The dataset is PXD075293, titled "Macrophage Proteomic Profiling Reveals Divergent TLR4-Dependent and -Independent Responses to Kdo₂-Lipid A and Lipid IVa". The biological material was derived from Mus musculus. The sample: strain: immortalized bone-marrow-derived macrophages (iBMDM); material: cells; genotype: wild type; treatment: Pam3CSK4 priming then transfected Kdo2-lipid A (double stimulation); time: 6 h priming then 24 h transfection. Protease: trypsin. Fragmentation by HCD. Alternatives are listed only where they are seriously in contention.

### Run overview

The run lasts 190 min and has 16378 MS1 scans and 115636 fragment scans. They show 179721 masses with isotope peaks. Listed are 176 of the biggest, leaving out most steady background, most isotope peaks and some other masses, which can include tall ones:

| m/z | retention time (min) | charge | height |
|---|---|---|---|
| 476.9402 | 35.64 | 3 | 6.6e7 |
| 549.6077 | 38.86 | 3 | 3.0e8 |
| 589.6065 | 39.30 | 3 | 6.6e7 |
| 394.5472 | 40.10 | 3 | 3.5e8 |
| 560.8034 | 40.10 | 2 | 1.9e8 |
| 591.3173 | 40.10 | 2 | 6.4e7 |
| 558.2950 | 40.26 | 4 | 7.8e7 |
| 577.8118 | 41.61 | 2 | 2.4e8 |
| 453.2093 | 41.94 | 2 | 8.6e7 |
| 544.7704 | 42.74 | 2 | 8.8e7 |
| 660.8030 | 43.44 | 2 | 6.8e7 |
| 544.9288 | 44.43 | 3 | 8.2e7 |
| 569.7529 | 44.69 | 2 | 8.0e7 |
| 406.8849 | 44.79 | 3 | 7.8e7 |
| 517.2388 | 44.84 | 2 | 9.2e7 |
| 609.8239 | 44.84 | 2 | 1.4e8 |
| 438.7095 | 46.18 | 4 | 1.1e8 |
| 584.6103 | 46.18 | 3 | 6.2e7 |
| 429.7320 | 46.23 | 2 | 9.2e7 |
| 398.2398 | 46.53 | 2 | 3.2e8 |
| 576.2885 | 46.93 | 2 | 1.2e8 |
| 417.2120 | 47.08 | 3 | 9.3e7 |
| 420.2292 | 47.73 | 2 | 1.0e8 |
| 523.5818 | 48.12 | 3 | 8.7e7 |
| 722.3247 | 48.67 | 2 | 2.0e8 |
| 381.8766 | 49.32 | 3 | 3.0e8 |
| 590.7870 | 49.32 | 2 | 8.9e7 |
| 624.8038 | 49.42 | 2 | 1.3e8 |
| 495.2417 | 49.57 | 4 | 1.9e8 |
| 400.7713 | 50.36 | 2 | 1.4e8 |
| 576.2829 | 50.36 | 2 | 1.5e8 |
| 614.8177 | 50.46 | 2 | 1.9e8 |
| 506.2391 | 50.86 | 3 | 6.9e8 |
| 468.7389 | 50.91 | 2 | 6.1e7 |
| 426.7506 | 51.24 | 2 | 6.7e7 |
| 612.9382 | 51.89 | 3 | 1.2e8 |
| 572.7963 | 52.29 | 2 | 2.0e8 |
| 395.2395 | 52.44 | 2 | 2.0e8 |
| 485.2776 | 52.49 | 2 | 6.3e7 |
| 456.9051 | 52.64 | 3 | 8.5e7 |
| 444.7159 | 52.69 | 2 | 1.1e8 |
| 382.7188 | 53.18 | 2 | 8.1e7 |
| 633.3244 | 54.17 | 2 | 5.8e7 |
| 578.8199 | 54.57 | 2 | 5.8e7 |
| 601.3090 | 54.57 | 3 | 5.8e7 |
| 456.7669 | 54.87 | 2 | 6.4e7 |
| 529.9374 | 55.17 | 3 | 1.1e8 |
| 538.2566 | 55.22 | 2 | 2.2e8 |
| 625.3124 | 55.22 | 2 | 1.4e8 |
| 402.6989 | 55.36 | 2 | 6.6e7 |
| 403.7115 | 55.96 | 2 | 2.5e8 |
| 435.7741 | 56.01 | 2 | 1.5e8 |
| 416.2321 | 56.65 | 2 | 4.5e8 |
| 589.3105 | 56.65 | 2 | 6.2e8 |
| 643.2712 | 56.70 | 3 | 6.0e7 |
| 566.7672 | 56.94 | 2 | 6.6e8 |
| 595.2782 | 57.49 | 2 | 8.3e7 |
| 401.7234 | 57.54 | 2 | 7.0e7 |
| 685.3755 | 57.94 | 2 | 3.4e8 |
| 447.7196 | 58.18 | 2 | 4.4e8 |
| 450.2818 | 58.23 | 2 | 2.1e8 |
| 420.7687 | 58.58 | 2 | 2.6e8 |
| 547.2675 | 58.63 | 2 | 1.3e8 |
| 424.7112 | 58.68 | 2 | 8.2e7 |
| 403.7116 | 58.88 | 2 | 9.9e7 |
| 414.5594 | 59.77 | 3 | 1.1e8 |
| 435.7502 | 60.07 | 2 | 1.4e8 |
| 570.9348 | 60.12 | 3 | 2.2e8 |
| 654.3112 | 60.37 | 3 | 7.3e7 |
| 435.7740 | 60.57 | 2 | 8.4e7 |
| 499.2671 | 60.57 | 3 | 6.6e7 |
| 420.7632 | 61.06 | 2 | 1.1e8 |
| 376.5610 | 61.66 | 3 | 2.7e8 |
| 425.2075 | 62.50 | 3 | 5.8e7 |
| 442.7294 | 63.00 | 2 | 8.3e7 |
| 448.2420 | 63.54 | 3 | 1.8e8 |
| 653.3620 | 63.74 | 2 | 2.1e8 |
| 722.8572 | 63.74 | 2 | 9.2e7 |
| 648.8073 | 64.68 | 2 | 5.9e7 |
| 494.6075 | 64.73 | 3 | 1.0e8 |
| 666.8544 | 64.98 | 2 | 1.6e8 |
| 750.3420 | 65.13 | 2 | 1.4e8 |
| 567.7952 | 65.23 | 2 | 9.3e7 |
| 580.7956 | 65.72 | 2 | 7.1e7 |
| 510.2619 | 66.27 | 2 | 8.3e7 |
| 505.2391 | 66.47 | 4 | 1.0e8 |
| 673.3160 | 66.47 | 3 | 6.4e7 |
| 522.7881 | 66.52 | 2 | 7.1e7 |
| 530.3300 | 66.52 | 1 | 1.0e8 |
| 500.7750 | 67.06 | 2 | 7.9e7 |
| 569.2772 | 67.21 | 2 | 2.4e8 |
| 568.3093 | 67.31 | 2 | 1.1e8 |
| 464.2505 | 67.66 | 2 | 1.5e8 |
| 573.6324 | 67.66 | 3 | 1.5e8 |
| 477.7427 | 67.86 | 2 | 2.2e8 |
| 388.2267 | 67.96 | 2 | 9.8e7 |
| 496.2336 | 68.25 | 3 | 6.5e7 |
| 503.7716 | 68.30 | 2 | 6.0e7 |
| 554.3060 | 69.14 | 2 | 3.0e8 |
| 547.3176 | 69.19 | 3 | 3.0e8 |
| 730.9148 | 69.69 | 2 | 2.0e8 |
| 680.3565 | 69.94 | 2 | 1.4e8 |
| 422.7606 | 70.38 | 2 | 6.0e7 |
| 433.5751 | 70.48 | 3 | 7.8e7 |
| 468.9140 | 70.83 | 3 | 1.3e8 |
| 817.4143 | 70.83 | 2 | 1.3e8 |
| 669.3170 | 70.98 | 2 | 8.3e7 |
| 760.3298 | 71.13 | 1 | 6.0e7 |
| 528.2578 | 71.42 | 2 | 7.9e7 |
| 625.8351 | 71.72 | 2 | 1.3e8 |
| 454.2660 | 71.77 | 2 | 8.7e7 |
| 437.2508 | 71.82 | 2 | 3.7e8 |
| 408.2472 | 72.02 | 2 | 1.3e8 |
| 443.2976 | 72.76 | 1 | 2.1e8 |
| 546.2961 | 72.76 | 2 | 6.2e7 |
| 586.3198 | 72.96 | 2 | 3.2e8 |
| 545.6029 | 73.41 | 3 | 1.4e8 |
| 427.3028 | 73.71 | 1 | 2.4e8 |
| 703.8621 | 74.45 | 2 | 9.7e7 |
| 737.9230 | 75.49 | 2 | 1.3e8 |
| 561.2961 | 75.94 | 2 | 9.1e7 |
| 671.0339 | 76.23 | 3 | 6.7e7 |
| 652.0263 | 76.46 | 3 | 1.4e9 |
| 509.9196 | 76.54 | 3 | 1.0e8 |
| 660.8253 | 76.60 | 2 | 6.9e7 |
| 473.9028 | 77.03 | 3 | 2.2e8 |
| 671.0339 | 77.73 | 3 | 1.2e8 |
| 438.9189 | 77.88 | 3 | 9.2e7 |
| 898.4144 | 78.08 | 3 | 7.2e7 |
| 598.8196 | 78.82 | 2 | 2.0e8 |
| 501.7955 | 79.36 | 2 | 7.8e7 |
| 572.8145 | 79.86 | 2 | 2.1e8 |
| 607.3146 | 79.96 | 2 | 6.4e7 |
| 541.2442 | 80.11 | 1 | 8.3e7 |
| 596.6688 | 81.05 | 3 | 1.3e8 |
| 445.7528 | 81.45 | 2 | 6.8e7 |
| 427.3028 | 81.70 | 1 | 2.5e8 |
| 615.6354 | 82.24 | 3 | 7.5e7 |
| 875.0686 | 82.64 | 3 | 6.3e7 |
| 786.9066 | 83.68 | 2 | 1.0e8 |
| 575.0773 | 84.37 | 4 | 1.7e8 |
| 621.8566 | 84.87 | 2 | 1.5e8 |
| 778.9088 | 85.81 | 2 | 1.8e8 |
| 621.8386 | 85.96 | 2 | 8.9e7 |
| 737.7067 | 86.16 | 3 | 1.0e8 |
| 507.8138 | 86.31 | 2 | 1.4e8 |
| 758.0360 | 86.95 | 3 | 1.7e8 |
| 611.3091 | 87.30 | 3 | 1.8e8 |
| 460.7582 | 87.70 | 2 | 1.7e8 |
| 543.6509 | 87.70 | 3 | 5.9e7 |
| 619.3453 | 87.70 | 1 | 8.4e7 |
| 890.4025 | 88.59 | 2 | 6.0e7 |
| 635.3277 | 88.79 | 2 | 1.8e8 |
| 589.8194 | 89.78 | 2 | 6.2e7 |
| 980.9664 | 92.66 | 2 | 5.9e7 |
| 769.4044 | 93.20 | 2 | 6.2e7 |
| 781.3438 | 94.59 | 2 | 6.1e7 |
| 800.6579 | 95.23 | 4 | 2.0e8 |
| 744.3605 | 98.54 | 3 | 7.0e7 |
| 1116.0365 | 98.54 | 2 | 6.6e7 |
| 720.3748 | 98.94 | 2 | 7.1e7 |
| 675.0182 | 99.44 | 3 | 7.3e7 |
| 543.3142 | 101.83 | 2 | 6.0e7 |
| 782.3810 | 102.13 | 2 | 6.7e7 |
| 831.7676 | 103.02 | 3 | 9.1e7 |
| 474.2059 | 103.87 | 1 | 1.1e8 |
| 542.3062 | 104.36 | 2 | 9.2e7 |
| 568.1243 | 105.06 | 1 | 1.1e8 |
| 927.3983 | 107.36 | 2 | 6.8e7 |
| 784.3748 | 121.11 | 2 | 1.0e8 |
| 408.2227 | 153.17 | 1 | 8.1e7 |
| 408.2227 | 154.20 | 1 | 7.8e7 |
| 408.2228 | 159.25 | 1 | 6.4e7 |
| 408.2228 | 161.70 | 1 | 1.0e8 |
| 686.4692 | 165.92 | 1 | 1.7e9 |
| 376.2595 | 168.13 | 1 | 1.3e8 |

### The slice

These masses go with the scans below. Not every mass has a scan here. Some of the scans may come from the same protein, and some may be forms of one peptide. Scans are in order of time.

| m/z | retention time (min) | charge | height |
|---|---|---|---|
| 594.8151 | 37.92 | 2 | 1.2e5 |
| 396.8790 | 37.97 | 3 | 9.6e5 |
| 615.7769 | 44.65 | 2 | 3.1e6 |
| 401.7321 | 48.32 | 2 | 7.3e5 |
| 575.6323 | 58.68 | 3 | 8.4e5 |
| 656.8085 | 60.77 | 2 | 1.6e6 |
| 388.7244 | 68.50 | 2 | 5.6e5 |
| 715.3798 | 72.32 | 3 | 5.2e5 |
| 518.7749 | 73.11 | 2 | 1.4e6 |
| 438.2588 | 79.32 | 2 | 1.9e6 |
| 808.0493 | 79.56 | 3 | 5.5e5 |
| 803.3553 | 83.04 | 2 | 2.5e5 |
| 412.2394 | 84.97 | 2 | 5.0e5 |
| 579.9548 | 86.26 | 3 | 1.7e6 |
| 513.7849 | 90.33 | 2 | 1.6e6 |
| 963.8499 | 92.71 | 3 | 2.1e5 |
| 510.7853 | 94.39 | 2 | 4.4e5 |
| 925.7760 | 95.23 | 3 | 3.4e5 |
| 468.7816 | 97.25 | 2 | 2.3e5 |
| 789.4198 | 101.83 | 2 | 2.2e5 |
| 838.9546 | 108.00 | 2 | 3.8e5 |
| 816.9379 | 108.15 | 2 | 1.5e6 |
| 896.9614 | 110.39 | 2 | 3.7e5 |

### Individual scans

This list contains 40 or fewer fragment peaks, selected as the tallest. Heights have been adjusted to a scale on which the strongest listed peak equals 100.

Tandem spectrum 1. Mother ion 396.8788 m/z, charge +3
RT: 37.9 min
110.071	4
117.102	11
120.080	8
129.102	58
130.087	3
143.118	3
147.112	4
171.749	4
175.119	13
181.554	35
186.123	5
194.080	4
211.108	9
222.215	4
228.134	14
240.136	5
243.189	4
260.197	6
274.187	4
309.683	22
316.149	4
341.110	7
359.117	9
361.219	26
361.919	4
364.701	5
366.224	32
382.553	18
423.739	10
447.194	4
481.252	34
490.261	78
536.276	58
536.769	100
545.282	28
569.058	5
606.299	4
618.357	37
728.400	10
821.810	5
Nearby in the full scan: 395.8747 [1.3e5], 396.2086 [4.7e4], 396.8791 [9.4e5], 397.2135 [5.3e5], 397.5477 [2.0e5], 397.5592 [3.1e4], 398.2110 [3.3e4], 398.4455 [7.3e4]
Peak labels: 175.119 (y1) | 274.187 (y2) | 361.219 (y3) | 490.261 (y4) | 618.357 (y5) | 309.683 (y5 2+) | 366.224 (y6 2+) | 423.739 (y7 2+) | 481.252 (y8 2+) | 545.282 (y9 2+) | 228.134 (b2) | 536.276 (y9-H2O 2+) | 536.769 (y9-NH3 2+) | 211.108 (b2-NH3) | 316.149 (internal ESV) | 359.117 (internal QDD)
Likeliest peptide: VQDDIKESVR
ID confidence: 99%

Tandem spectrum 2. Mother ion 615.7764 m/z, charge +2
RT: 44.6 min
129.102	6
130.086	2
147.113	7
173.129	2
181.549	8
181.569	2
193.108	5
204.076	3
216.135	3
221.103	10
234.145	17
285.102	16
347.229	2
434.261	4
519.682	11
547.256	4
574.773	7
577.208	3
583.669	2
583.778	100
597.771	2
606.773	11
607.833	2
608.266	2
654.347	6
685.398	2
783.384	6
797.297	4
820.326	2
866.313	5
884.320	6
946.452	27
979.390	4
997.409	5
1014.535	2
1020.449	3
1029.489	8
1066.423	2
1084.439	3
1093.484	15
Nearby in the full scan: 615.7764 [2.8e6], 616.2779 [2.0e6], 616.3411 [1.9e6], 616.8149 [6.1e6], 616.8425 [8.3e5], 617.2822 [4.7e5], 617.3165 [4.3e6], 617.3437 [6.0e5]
Peak labels: 147.113 (y1) | 234.145 (y2) | 347.229 (y3) | 434.261 (y4) | 654.347 (y6) | 783.384 (y7) | 946.452 (y8) | 1093.484 (y9) | 285.102 (b2) | 577.208 (b4) | 797.297 (b6) | 884.320 (b7) | 997.409 (b8) | 1084.439 (b9) | 129.102 (y1-H2O) | 130.086 (y1-NH3) | 216.135 (y2-H2O) | 1029.489 (y9-CH4SO) | 221.103 (b2-CH4SO) | 820.326 (b7-CH4SO) | 866.313 (b7-H2O) | 979.390 (b8-H2O) | 1020.449 (b9-CH4SO) | 1066.423 (b9-H2O) | 583.778 (prec-CH4SO 2+) | 606.773 (prec-H2O 2+)
Likeliest peptide: HM[Oxidation]YEGYSLSK
ID confidence: 99%

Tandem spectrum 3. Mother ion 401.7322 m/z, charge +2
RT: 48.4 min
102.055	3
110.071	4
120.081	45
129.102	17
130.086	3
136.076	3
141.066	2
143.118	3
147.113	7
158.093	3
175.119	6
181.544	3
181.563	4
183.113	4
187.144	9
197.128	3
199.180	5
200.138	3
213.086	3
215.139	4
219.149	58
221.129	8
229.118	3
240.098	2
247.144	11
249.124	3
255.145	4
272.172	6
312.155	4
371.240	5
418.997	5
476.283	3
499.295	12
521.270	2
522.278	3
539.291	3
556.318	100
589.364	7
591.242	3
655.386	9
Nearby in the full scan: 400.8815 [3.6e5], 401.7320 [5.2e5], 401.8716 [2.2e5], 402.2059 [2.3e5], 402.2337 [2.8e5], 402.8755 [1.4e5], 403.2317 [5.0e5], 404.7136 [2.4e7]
Peak labels: 175.119 (y1) | 272.172 (y2) | 371.240 (y3) | 499.295 (y4) | 556.318 (y5) | 655.386 (y6) | 247.144 (b2) | 158.093 (y1-NH3) | 255.145 (y2-NH3) | 539.291 (y5-NH3) | 219.149 (a2) | 197.128 (internal VP) | 120.081 (imm. F)
Likeliest peptide: FVGQVPR
ID confidence: 99%

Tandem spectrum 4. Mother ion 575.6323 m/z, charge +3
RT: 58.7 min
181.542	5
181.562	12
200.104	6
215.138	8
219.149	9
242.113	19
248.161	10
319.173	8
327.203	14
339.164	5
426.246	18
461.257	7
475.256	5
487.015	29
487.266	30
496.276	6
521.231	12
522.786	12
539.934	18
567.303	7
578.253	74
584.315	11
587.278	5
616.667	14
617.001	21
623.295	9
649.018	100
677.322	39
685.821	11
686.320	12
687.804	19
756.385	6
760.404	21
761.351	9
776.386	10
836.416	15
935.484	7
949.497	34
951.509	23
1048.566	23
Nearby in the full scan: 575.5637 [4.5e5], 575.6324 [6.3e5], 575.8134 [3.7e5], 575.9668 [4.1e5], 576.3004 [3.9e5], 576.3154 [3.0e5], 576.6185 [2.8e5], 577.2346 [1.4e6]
Peak labels: 319.173 (y3) | 521.231 (y5) | 578.253 (y6) | 677.322 (y7) | 339.164 (y7 2+) | 776.386 (y8) | 215.138 (b2) | 836.416 (b8) | 949.497 (b9) | 475.256 (b9 2+) | 1048.566 (b10)
Likeliest peptide: LTGGTKDYIVVGSDSGR
ID confidence: 90%

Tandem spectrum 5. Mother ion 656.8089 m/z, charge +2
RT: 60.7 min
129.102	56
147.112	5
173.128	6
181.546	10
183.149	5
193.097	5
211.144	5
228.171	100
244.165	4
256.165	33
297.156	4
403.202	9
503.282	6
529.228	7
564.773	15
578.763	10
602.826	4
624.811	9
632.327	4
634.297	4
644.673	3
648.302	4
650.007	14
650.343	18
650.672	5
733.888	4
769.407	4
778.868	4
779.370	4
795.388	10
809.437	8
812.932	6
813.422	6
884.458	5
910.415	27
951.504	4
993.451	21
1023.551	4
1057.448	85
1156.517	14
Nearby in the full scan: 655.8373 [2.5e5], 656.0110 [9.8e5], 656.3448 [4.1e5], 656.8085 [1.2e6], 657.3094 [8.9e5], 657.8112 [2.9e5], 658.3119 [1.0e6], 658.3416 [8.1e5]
Peak labels: 147.112 (y1) | 503.282 (y4) | 632.327 (y5) | 795.388 (y6) | 910.415 (y7) | 1057.448 (y8) | 529.228 (y8 2+) | 1156.517 (y9) | 578.763 (y9 2+) | 256.165 (b2) | 403.202 (b3) | 993.451 (y8-CH4SO) | 129.102 (a1) | 228.171 (a2) | 624.811 (prec-CH4SO 2+)
Likeliest peptide: [Carbamidomethyl]-VVM[Oxidation]DYENLEK
ID confidence: 70%
Lower-ranked matches: another sequence or form (30%)

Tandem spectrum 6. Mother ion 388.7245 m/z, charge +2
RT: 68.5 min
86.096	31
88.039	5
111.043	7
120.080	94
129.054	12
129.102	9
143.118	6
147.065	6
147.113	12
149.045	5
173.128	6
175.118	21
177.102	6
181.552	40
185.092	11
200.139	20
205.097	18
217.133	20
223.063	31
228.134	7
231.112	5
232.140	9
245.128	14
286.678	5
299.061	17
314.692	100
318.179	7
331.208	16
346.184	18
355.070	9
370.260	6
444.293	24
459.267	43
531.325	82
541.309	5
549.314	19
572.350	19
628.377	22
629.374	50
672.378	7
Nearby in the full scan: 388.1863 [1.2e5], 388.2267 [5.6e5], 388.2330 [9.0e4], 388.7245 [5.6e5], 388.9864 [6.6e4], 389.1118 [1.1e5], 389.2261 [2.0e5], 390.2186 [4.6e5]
Peak labels: 175.118 (y1) | 232.140 (y2) | 346.184 (y3) | 459.267 (y4) | 572.350 (y5) | 286.678 (y5 2+) | 629.374 (y6) | 205.097 (b2) | 318.179 (b3) | 177.102 (a2) | 86.096 (imm. L/I) | 120.080 (imm. F)
Likeliest peptide: FGLLNGR
ID confidence: 99%

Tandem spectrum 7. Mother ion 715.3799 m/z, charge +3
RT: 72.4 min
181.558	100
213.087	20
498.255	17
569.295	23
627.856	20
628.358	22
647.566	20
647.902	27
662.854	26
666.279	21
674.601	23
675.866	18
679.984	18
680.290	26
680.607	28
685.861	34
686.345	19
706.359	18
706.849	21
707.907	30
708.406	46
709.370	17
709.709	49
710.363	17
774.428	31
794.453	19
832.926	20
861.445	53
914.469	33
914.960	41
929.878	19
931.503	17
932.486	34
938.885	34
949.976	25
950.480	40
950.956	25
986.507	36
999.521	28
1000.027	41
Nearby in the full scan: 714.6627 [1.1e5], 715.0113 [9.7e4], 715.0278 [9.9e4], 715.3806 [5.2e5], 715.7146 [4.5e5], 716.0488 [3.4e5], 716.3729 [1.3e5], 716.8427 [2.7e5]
Peak labels: 794.453 (y7) | 931.503 (y8) | 685.861 (y12 2+) | 774.428 (b7) | 986.507 (b9) | 832.926 (b15 2+) | 914.469 (b16 2+) | 949.976 (b17 2+) | 999.521 (b18 2+) | 861.445 (y16-H2O 2+) | 710.363 (b13-H2O 2+) | 709.370 (prec-H2O 3+) | 709.709 (prec-NH3 3+) | 950.480 (b17 2+ 13C) | 1000.027 (b18 2+ 13C)
Likeliest peptide: RFTAQGLPDLNHSQVYAVK
ID confidence: 90%

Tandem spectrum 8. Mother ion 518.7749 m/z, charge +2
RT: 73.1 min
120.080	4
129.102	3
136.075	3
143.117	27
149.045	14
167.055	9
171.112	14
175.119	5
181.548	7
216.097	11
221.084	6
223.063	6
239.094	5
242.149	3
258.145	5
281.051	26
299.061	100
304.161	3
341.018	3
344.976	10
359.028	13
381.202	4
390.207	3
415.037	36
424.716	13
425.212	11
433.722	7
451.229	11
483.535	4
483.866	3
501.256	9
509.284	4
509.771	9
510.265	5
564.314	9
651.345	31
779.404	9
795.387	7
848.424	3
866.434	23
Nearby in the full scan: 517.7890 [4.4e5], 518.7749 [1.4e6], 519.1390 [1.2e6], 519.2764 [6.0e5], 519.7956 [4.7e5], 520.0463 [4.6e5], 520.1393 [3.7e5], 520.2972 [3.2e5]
Peak labels: 175.119 (y1) | 304.161 (y2) | 451.229 (y3) | 564.314 (y4) | 651.345 (y5) | 779.404 (y6) | 390.207 (y6 2+) | 866.434 (y7) | 433.722 (y7 2+) | 171.112 (b2) | 258.145 (b3) | 381.202 (y6-H2O 2+) | 848.424 (y7-H2O) | 424.716 (y7-H2O 2+) | 425.212 (y7-NH3 2+) | 143.117 (a2) | 509.771 (prec-H2O 2+) | 510.265 (prec-NH3 2+) | 216.097 (internal SQ) | 120.080 (imm. F)
Likeliest peptide: GLSQSLFER
ID confidence: 99%

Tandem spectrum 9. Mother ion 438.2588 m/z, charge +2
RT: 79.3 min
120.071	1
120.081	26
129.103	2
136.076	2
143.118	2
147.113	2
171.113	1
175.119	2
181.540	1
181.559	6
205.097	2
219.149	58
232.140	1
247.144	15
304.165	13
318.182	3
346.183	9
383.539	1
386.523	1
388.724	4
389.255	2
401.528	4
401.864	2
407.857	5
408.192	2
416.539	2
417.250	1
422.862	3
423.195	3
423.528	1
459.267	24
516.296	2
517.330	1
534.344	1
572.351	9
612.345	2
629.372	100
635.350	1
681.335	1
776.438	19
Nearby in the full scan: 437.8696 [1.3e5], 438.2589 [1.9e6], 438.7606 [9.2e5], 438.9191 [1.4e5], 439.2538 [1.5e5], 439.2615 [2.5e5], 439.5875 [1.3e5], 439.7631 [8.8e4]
Compared with scan 6, the neutral mass is about 99.07 Da heavier. Shared peaks include that scan's y1, y2, y3, y4, y5 and y6. Shifted by that mass: scan 6's b2 to 304.165 (b3 here), b3 to 417.250 (b4 here).
Peak labels: 175.119 (y1) | 232.140 (y2) | 346.183 (y3) | 459.267 (y4) | 572.351 (y5) | 629.372 (y6) | 776.438 (y7) | 388.724 (y7 2+) | 247.144 (b2) | 304.165 (b3) | 417.250 (b4) | 612.345 (y6-NH3) | 219.149 (a2) | 389.255 (a4) | 143.118 (internal GL-CO) | 171.113 (internal GL) | 205.097 (internal FG) | 318.182 (internal FGL) | 120.081 (imm. F)
Likeliest peptide: VFGLLNGR
ID confidence: 99%

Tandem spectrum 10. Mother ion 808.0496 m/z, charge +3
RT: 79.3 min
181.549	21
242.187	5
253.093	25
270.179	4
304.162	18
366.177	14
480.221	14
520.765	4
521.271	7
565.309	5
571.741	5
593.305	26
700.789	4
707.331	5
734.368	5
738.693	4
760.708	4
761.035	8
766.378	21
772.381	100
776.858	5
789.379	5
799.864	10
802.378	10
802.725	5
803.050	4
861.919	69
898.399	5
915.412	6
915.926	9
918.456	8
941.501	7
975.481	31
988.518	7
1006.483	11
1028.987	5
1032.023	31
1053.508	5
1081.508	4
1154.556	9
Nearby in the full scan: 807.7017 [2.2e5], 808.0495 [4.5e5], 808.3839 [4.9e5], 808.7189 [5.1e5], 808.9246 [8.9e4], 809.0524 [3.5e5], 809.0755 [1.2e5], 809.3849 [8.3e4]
Peak labels: 304.162 (y2) | 1028.987 (y18 2+) | 253.093 (b2) | 366.177 (b3) | 480.221 (b4) | 593.305 (b5) | 565.309 (a5) | 802.378 (prec-NH3 3+)
Likeliest peptide: DHINLP[Oxidation]GFC[Carbamidomethyl]GQNPLRGPNDER
ID confidence: 35%
Lower-ranked matches: another sequence or form (65%)

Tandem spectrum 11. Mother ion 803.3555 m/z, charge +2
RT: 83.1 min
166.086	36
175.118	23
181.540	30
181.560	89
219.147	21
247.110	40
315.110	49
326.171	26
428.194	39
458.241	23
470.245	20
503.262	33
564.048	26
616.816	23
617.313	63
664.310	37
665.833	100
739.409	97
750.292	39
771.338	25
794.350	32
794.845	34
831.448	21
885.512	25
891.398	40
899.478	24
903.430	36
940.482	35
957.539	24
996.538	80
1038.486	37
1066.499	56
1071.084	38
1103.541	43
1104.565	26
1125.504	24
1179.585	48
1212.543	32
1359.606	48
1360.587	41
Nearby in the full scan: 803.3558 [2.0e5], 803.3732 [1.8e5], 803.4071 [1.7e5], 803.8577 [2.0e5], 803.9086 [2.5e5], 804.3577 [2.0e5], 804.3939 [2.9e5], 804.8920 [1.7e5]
Peak labels: 175.118 (y1) | 891.398 (y7) | 1038.486 (y8) | 1125.504 (y9) | 1212.543 (y10) | 1359.606 (y11) | 247.110 (b2) | 794.350 (prec-H2O 2+) | 794.845 (prec-NH3 2+)
Likeliest peptide: VM[Oxidation]FSSFGQIEEC[Carbamidomethyl]R
ID confidence: 99%

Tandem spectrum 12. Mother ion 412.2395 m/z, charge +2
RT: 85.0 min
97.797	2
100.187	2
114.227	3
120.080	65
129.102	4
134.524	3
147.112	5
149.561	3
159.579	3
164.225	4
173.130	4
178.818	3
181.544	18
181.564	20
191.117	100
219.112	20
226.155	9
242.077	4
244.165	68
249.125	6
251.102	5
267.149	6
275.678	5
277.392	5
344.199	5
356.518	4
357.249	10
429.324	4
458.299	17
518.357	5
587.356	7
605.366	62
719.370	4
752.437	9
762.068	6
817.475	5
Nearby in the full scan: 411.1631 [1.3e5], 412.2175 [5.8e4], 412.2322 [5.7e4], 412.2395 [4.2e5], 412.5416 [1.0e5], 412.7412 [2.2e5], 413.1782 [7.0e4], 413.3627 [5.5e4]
Peak labels: 147.112 (y1) | 244.165 (y2) | 357.249 (y3) | 458.299 (y4) | 605.366 (y5) | 752.437 (y6) | 219.112 (b2) | 129.102 (y1-H2O) | 226.155 (y2-H2O) | 587.356 (y5-H2O) | 191.117 (a2) | 249.125 (internal FT) | 120.080 (imm. F)
Likeliest peptide: AFFTLPK
ID confidence: 99%

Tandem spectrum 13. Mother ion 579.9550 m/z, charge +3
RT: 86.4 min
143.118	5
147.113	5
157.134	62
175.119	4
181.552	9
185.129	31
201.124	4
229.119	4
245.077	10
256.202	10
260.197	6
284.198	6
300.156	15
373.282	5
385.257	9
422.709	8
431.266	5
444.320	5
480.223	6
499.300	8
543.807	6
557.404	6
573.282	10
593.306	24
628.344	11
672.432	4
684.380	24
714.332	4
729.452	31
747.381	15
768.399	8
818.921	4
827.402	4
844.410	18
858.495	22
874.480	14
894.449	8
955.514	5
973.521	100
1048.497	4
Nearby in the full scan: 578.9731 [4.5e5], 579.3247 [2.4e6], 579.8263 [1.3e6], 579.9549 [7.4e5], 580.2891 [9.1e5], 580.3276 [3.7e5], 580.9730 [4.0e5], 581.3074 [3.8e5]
Peak labels: 175.119 (y1) | 385.257 (y3) | 499.300 (y4) | 684.380 (y6) | 844.410 (y7) | 422.709 (y7 2+) | 1048.497 (y9) | 573.282 (y10 2+) | 480.223 (b4) | 593.306 (b5) | 747.381 (b7) | 894.449 (b8)
Likeliest peptide: DHINLPGFC[Carbamidomethyl]GQNPLR
ID confidence: 98%
Likely interfering peptide: ALDEGDIALLK/2 at m/z 579.32, with 147.113 (y1) | 185.129 (b2) | 260.197 (y2) | 300.156 (b3) | 373.282 (y3) | 444.320 (y4) | 557.404 (y5) | 672.432 (y6) | 714.332 (b7) | 729.452 (y7) | 858.495 (y8) | 973.521 (y9)

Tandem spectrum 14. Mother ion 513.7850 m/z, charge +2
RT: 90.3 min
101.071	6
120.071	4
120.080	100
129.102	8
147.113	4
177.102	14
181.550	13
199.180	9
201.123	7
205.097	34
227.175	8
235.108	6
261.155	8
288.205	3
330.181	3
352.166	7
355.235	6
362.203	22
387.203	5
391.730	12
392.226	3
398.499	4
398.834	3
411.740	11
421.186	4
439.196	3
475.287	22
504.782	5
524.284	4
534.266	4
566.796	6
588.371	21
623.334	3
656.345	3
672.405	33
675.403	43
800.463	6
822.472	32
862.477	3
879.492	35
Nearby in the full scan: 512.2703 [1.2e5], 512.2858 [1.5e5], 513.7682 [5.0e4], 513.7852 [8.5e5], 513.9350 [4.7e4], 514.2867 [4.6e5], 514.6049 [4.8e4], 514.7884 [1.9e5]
Peak labels: 147.113 (y1) | 261.155 (y2) | 362.203 (y3) | 475.287 (y4) | 588.371 (y5) | 675.403 (y6) | 822.472 (y7) | 411.740 (y7 2+) | 879.492 (y8) | 205.097 (b2) | 352.166 (b3) | 439.196 (b4) | 129.102 (y1-H2O) | 421.186 (b4-H2O) | 534.266 (b5-H2O) | 177.102 (a2) | 504.782 (prec-H2O 2+) | 199.180 (internal LI-CO) | 201.123 (internal SL) | 227.175 (internal LI) | 235.108 (internal FS) | 120.080 (imm. F)
Likeliest peptide: FGFSLITNK
ID confidence: 99%

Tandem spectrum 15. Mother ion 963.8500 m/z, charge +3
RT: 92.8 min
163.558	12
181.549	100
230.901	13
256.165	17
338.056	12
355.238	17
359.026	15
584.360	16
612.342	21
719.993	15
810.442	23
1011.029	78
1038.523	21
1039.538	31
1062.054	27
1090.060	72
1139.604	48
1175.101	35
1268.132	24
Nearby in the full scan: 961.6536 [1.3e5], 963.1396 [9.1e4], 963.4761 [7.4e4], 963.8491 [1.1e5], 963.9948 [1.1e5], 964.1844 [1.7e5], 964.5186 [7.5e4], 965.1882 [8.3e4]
Peak labels: 1011.029 (y21 2+) | 1090.060 (y23 2+) | 1139.604 (y24 2+) | 1175.101 (y25 2+) | 1268.132 (y26 2+) | 256.165 (b3) | 355.238 (b4) | 612.342 (b6)
Likeliest peptide: ALAVWAVGTPGGPQDTRPGLTAQVVSAGGR
ID confidence: 60%
Lower-ranked matches: another sequence or form (40%)

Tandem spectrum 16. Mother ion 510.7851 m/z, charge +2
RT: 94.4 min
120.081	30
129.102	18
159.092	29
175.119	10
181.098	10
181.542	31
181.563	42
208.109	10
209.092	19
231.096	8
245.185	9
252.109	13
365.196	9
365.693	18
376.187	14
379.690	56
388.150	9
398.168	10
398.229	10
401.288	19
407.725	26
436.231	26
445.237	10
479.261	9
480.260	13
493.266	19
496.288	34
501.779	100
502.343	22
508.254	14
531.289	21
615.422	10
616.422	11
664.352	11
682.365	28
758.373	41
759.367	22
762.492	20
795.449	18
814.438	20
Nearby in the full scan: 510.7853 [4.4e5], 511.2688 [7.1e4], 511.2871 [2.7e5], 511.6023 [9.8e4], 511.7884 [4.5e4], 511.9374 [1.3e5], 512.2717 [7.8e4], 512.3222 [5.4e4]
Peak labels: 245.185 (y2) | 496.288 (y4) | 682.365 (y5) | 795.449 (y6) | 398.229 (y6 2+) | 445.237 (b7 2+) | 479.261 (y4-NH3) | 208.109 (b2-H2O) | 209.092 (b2-NH3) | 508.254 (b4-NH3) | 758.373 (b6-H2O) | 379.690 (b6-H2O 2+) | 436.231 (b7-H2O 2+) | 501.779 (prec-H2O 2+) | 252.109 (internal NH) | 159.092 (imm. W)
Likeliest peptide: QPLWNHLL
ID confidence: 99%

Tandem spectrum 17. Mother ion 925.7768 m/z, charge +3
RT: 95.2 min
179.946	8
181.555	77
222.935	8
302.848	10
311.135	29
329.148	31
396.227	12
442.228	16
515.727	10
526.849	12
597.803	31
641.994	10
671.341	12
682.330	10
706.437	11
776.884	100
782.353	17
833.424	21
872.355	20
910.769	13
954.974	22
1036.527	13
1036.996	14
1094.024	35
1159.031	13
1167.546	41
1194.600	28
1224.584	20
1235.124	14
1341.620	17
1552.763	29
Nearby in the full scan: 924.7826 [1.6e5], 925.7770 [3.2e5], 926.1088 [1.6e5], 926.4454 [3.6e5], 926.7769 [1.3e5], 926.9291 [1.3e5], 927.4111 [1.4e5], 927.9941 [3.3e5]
Peak labels: 682.330 (y6) | 1194.600 (y11) | 597.803 (y11 2+) | 671.341 (y12 2+) | 1552.763 (y14) | 776.884 (y14 2+) | 833.424 (y15 2+) | 954.974 (y17 2+) | 1094.024 (y19 2+) | 1167.546 (y20 2+) | 329.148 (b3) | 442.228 (b4) | 1159.031 (y20-NH3 2+) | 311.135 (b3-H2O)
Likeliest peptide: EAQIFDYNEIPNFPQSTVQGH[Carbamidomethyl]AGR
ID confidence: 35%
Lower-ranked matches: another sequence or form (65%)

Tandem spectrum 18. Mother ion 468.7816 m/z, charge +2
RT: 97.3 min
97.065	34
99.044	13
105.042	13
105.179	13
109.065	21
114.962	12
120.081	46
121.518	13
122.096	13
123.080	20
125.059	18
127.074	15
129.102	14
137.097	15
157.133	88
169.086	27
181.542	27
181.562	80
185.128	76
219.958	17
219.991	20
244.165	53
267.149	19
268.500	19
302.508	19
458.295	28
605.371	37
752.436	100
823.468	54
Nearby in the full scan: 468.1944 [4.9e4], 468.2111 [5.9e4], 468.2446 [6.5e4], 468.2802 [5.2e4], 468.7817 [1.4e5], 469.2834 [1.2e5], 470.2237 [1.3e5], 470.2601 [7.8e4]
Compared with scan 12, the neutral mass is about 113.08 Da heavier. The peaks in common include scan 12's y2, y4, y5 and y6.
Peak labels: 244.165 (y2) | 458.295 (y4) | 605.371 (y5) | 752.436 (y6) | 823.468 (y7) | 185.128 (b2) | 129.102 (y1-H2O) | 157.133 (a2) | 120.081 (imm. F)
Likeliest peptide: IAFFTLPK
ID confidence: 99%

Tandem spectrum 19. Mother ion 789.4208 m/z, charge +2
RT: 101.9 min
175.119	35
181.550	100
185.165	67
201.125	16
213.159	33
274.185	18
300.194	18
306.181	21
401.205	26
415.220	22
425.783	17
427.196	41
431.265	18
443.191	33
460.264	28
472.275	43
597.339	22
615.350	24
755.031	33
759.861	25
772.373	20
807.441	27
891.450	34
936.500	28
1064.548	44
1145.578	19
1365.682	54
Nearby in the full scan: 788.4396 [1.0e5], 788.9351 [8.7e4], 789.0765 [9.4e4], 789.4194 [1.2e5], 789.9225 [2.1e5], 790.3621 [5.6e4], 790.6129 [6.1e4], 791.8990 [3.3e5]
Peak labels: 175.119 (y1) | 274.185 (y2) | 460.264 (y3) | 807.441 (y6) | 936.500 (y7) | 1064.548 (y8) | 1365.682 (y11) | 213.159 (b2) | 300.194 (b3) | 415.220 (b4) | 185.165 (a2) | 401.205 (internal VSDV)
Likeliest peptide: IVSDVQESFIWVR
ID confidence: 99%

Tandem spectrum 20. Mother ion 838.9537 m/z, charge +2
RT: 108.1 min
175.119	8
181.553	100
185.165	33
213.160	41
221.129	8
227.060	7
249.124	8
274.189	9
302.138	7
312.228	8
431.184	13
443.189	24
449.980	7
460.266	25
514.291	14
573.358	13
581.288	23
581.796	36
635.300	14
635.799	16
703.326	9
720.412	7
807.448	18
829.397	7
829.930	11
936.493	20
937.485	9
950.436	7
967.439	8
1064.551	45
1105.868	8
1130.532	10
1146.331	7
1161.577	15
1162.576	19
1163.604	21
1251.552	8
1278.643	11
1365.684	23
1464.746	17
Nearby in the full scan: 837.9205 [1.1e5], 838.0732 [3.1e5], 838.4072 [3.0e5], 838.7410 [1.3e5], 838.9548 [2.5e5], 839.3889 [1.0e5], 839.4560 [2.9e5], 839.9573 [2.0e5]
Relative to scan 19, this peptide measures about 99.07 Da heavier. Shared peaks include that scan's y1, y2, y3, y6, y7, y8 and y11. Moved by the same mass: scan 19's b2 to 312.228 (b3 here), b4 to 514.291 (b5 here).
Peak labels: 175.119 (y1) | 274.189 (y2) | 460.266 (y3) | 573.358 (y4) | 720.412 (y5) | 807.448 (y6) | 936.493 (y7) | 1064.551 (y8) | 1163.604 (y9) | 1278.643 (y10) | 1365.684 (y11) | 1464.746 (y12) | 213.160 (b2) | 312.228 (b3) | 514.291 (b5) | 185.165 (a2)
Likeliest peptide: VIVSDVQESFIWVR
ID confidence: 99%

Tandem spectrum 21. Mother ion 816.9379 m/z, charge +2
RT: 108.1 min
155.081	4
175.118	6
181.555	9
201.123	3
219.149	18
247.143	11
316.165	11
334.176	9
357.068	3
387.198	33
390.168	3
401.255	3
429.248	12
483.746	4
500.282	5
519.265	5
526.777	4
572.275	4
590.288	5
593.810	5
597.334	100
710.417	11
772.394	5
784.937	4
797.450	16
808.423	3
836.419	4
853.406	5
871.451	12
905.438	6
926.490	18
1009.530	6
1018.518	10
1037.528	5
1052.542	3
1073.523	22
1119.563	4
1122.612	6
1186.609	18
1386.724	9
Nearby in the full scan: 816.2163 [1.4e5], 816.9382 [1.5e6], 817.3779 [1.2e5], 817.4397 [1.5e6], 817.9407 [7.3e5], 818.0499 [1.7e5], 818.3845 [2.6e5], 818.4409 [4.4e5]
Peak labels: 175.118 (y1) | 387.198 (y3) | 500.282 (y4) | 597.334 (y5) | 710.417 (y6) | 797.450 (y7) | 926.490 (y8) | 1073.523 (y9) | 1186.609 (y10) | 593.810 (y10 2+) | 1386.724 (y12) | 247.143 (b2) | 334.176 (b3) | 836.419 (b7) | 1009.530 (y9-CH4SO) | 1122.612 (y10-CH4SO) | 316.165 (b3-H2O) | 429.248 (b4-H2O) | 905.438 (b8-H2O) | 1018.518 (b9-H2O) | 219.149 (a2) | 784.937 (prec-CH4SO 2+) | 808.423 (prec-NH3 2+) | 201.123 (internal SI) | 390.168 (internal LM[Oxidation]E)
Likeliest peptide: FVSILM[Oxidation]ESIPLPDR
ID confidence: 99%

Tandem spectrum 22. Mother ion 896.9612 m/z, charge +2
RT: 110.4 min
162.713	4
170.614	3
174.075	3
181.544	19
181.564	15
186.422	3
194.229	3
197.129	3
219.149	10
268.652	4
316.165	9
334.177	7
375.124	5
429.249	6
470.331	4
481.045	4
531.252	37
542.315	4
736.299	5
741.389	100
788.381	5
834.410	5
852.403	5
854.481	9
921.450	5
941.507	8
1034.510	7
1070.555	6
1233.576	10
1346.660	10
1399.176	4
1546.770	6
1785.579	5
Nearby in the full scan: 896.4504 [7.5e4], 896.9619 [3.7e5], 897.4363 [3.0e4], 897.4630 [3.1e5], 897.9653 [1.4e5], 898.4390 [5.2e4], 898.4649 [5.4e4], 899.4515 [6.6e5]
Against scan 21, this peptide measures about 160.05 Da heavier. Recurring here: scan 21's b3. Shifted by that mass: that scan's y9 to 1233.576 (y11 here), y10 to 1346.660 (y12 here), y12 to 1546.770 (y14 here).
Peak labels: 531.252 (y5) | 741.389 (y7) | 854.481 (y8) | 941.507 (y9) | 1070.555 (y10) | 1233.576 (y11) | 1346.660 (y12) | 1546.770 (y14) | 334.177 (b3) | 852.403 (b7) | 316.165 (b3-H2O) | 429.249 (b4-H2O) | 834.410 (b7-H2O) | 921.450 (b8-H2O) | 1034.510 (b9-H2O) | 219.149 (a2)
Likeliest peptide: FVSILM[Dioxidation]ESIPLPDRGS
ID confidence: 90%

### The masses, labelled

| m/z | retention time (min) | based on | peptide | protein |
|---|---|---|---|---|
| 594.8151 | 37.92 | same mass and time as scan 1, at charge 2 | VQDDIKESVR | Ecpas |
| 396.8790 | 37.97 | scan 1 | VQDDIKESVR | Ecpas |
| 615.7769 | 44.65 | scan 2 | HM[Oxidation]YEGYSLSK | Pnp |
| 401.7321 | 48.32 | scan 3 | FVGQVPR | Celf1 |
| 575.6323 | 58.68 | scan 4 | LTGGTKDYIVVGSDSGR | Sf3b3 |
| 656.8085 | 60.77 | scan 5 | [Carbamidomethyl]-VVM[Oxidation]DYENLEK (uncertain) | Pnp, if the peptide is right |
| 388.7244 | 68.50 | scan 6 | FGLLNGR | Pnp |
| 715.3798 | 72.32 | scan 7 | RFTAQGLPDLNHSQVYAVK | Upf1 |
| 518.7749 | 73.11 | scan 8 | GLSQSLFER | Upf1 |
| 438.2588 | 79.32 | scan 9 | VFGLLNGR | Pnp |
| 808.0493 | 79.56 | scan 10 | DHINLP[Oxidation]GFC[Carbamidomethyl]GQNPLRGPNDER (only a guess) | Pnp, if the peptide is right |
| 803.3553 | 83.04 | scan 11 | VM[Oxidation]FSSFGQIEEC[Carbamidomethyl]R | Celf1 |
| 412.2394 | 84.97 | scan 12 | AFFTLPK | Upf1 |
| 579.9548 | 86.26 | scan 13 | DHINLPGFC[Carbamidomethyl]GQNPLR | Pnp |
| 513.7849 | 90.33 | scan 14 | FGFSLITNK | Pnp |
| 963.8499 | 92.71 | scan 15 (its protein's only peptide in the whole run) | ALAVWAVGTPGGPQDTRPGLTAQVVSAGGR (uncertain) | Wdr6, if the peptide is right (rests on one peptide) |
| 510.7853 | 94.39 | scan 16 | QPLWNHLL | Upf1 |
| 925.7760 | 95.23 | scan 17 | EAQIFDYNEIPNFPQSTVQGH[Carbamidomethyl]AGR (only a guess) | Pnp, if the peptide is right |
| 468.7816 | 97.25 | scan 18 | IAFFTLPK | Upf1 |
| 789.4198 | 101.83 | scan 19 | IVSDVQESFIWVR | Sf3b3 |
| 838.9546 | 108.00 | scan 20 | VIVSDVQESFIWVR | Sf3b3 |
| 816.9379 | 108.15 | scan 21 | FVSILM[Oxidation]ESIPLPDR | Pnp |
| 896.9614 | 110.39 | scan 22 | FVSILM[Dioxidation]ESIPLPDRGS | Pnp |

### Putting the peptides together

- Scans 2, 6, 9, 13, 14, 21 and 22: 7 peptides of Purine nucleoside phosphorylase (Pnp, P23492). These scans cover residues 69-76, 86-95, 134-148, 236-244 and 274-289 of its 289 residues. Scans 5, 10 and 17 may belong here too.
- Scans 3 and 11: 2 peptides of CUGBP Elav-like family member 1 (Celf1, P28659). These scans cover residues 19-25 and 126-138 of its 486 residues.
- Scans 4, 19 and 20: 3 peptides of Splicing factor 3B subunit 3 (Sf3b3, Q921M3). These scans cover residues 70-86 and 1000-1013 of its 1217 residues.
- Scans 7, 8, 12, 16 and 18: 5 peptides of Regulator of nonsense transcripts 1 (Upf1, Q9EPU0). These scans cover residues 337-344, 468-486, 685-693 and 888-895 of its 1124 residues.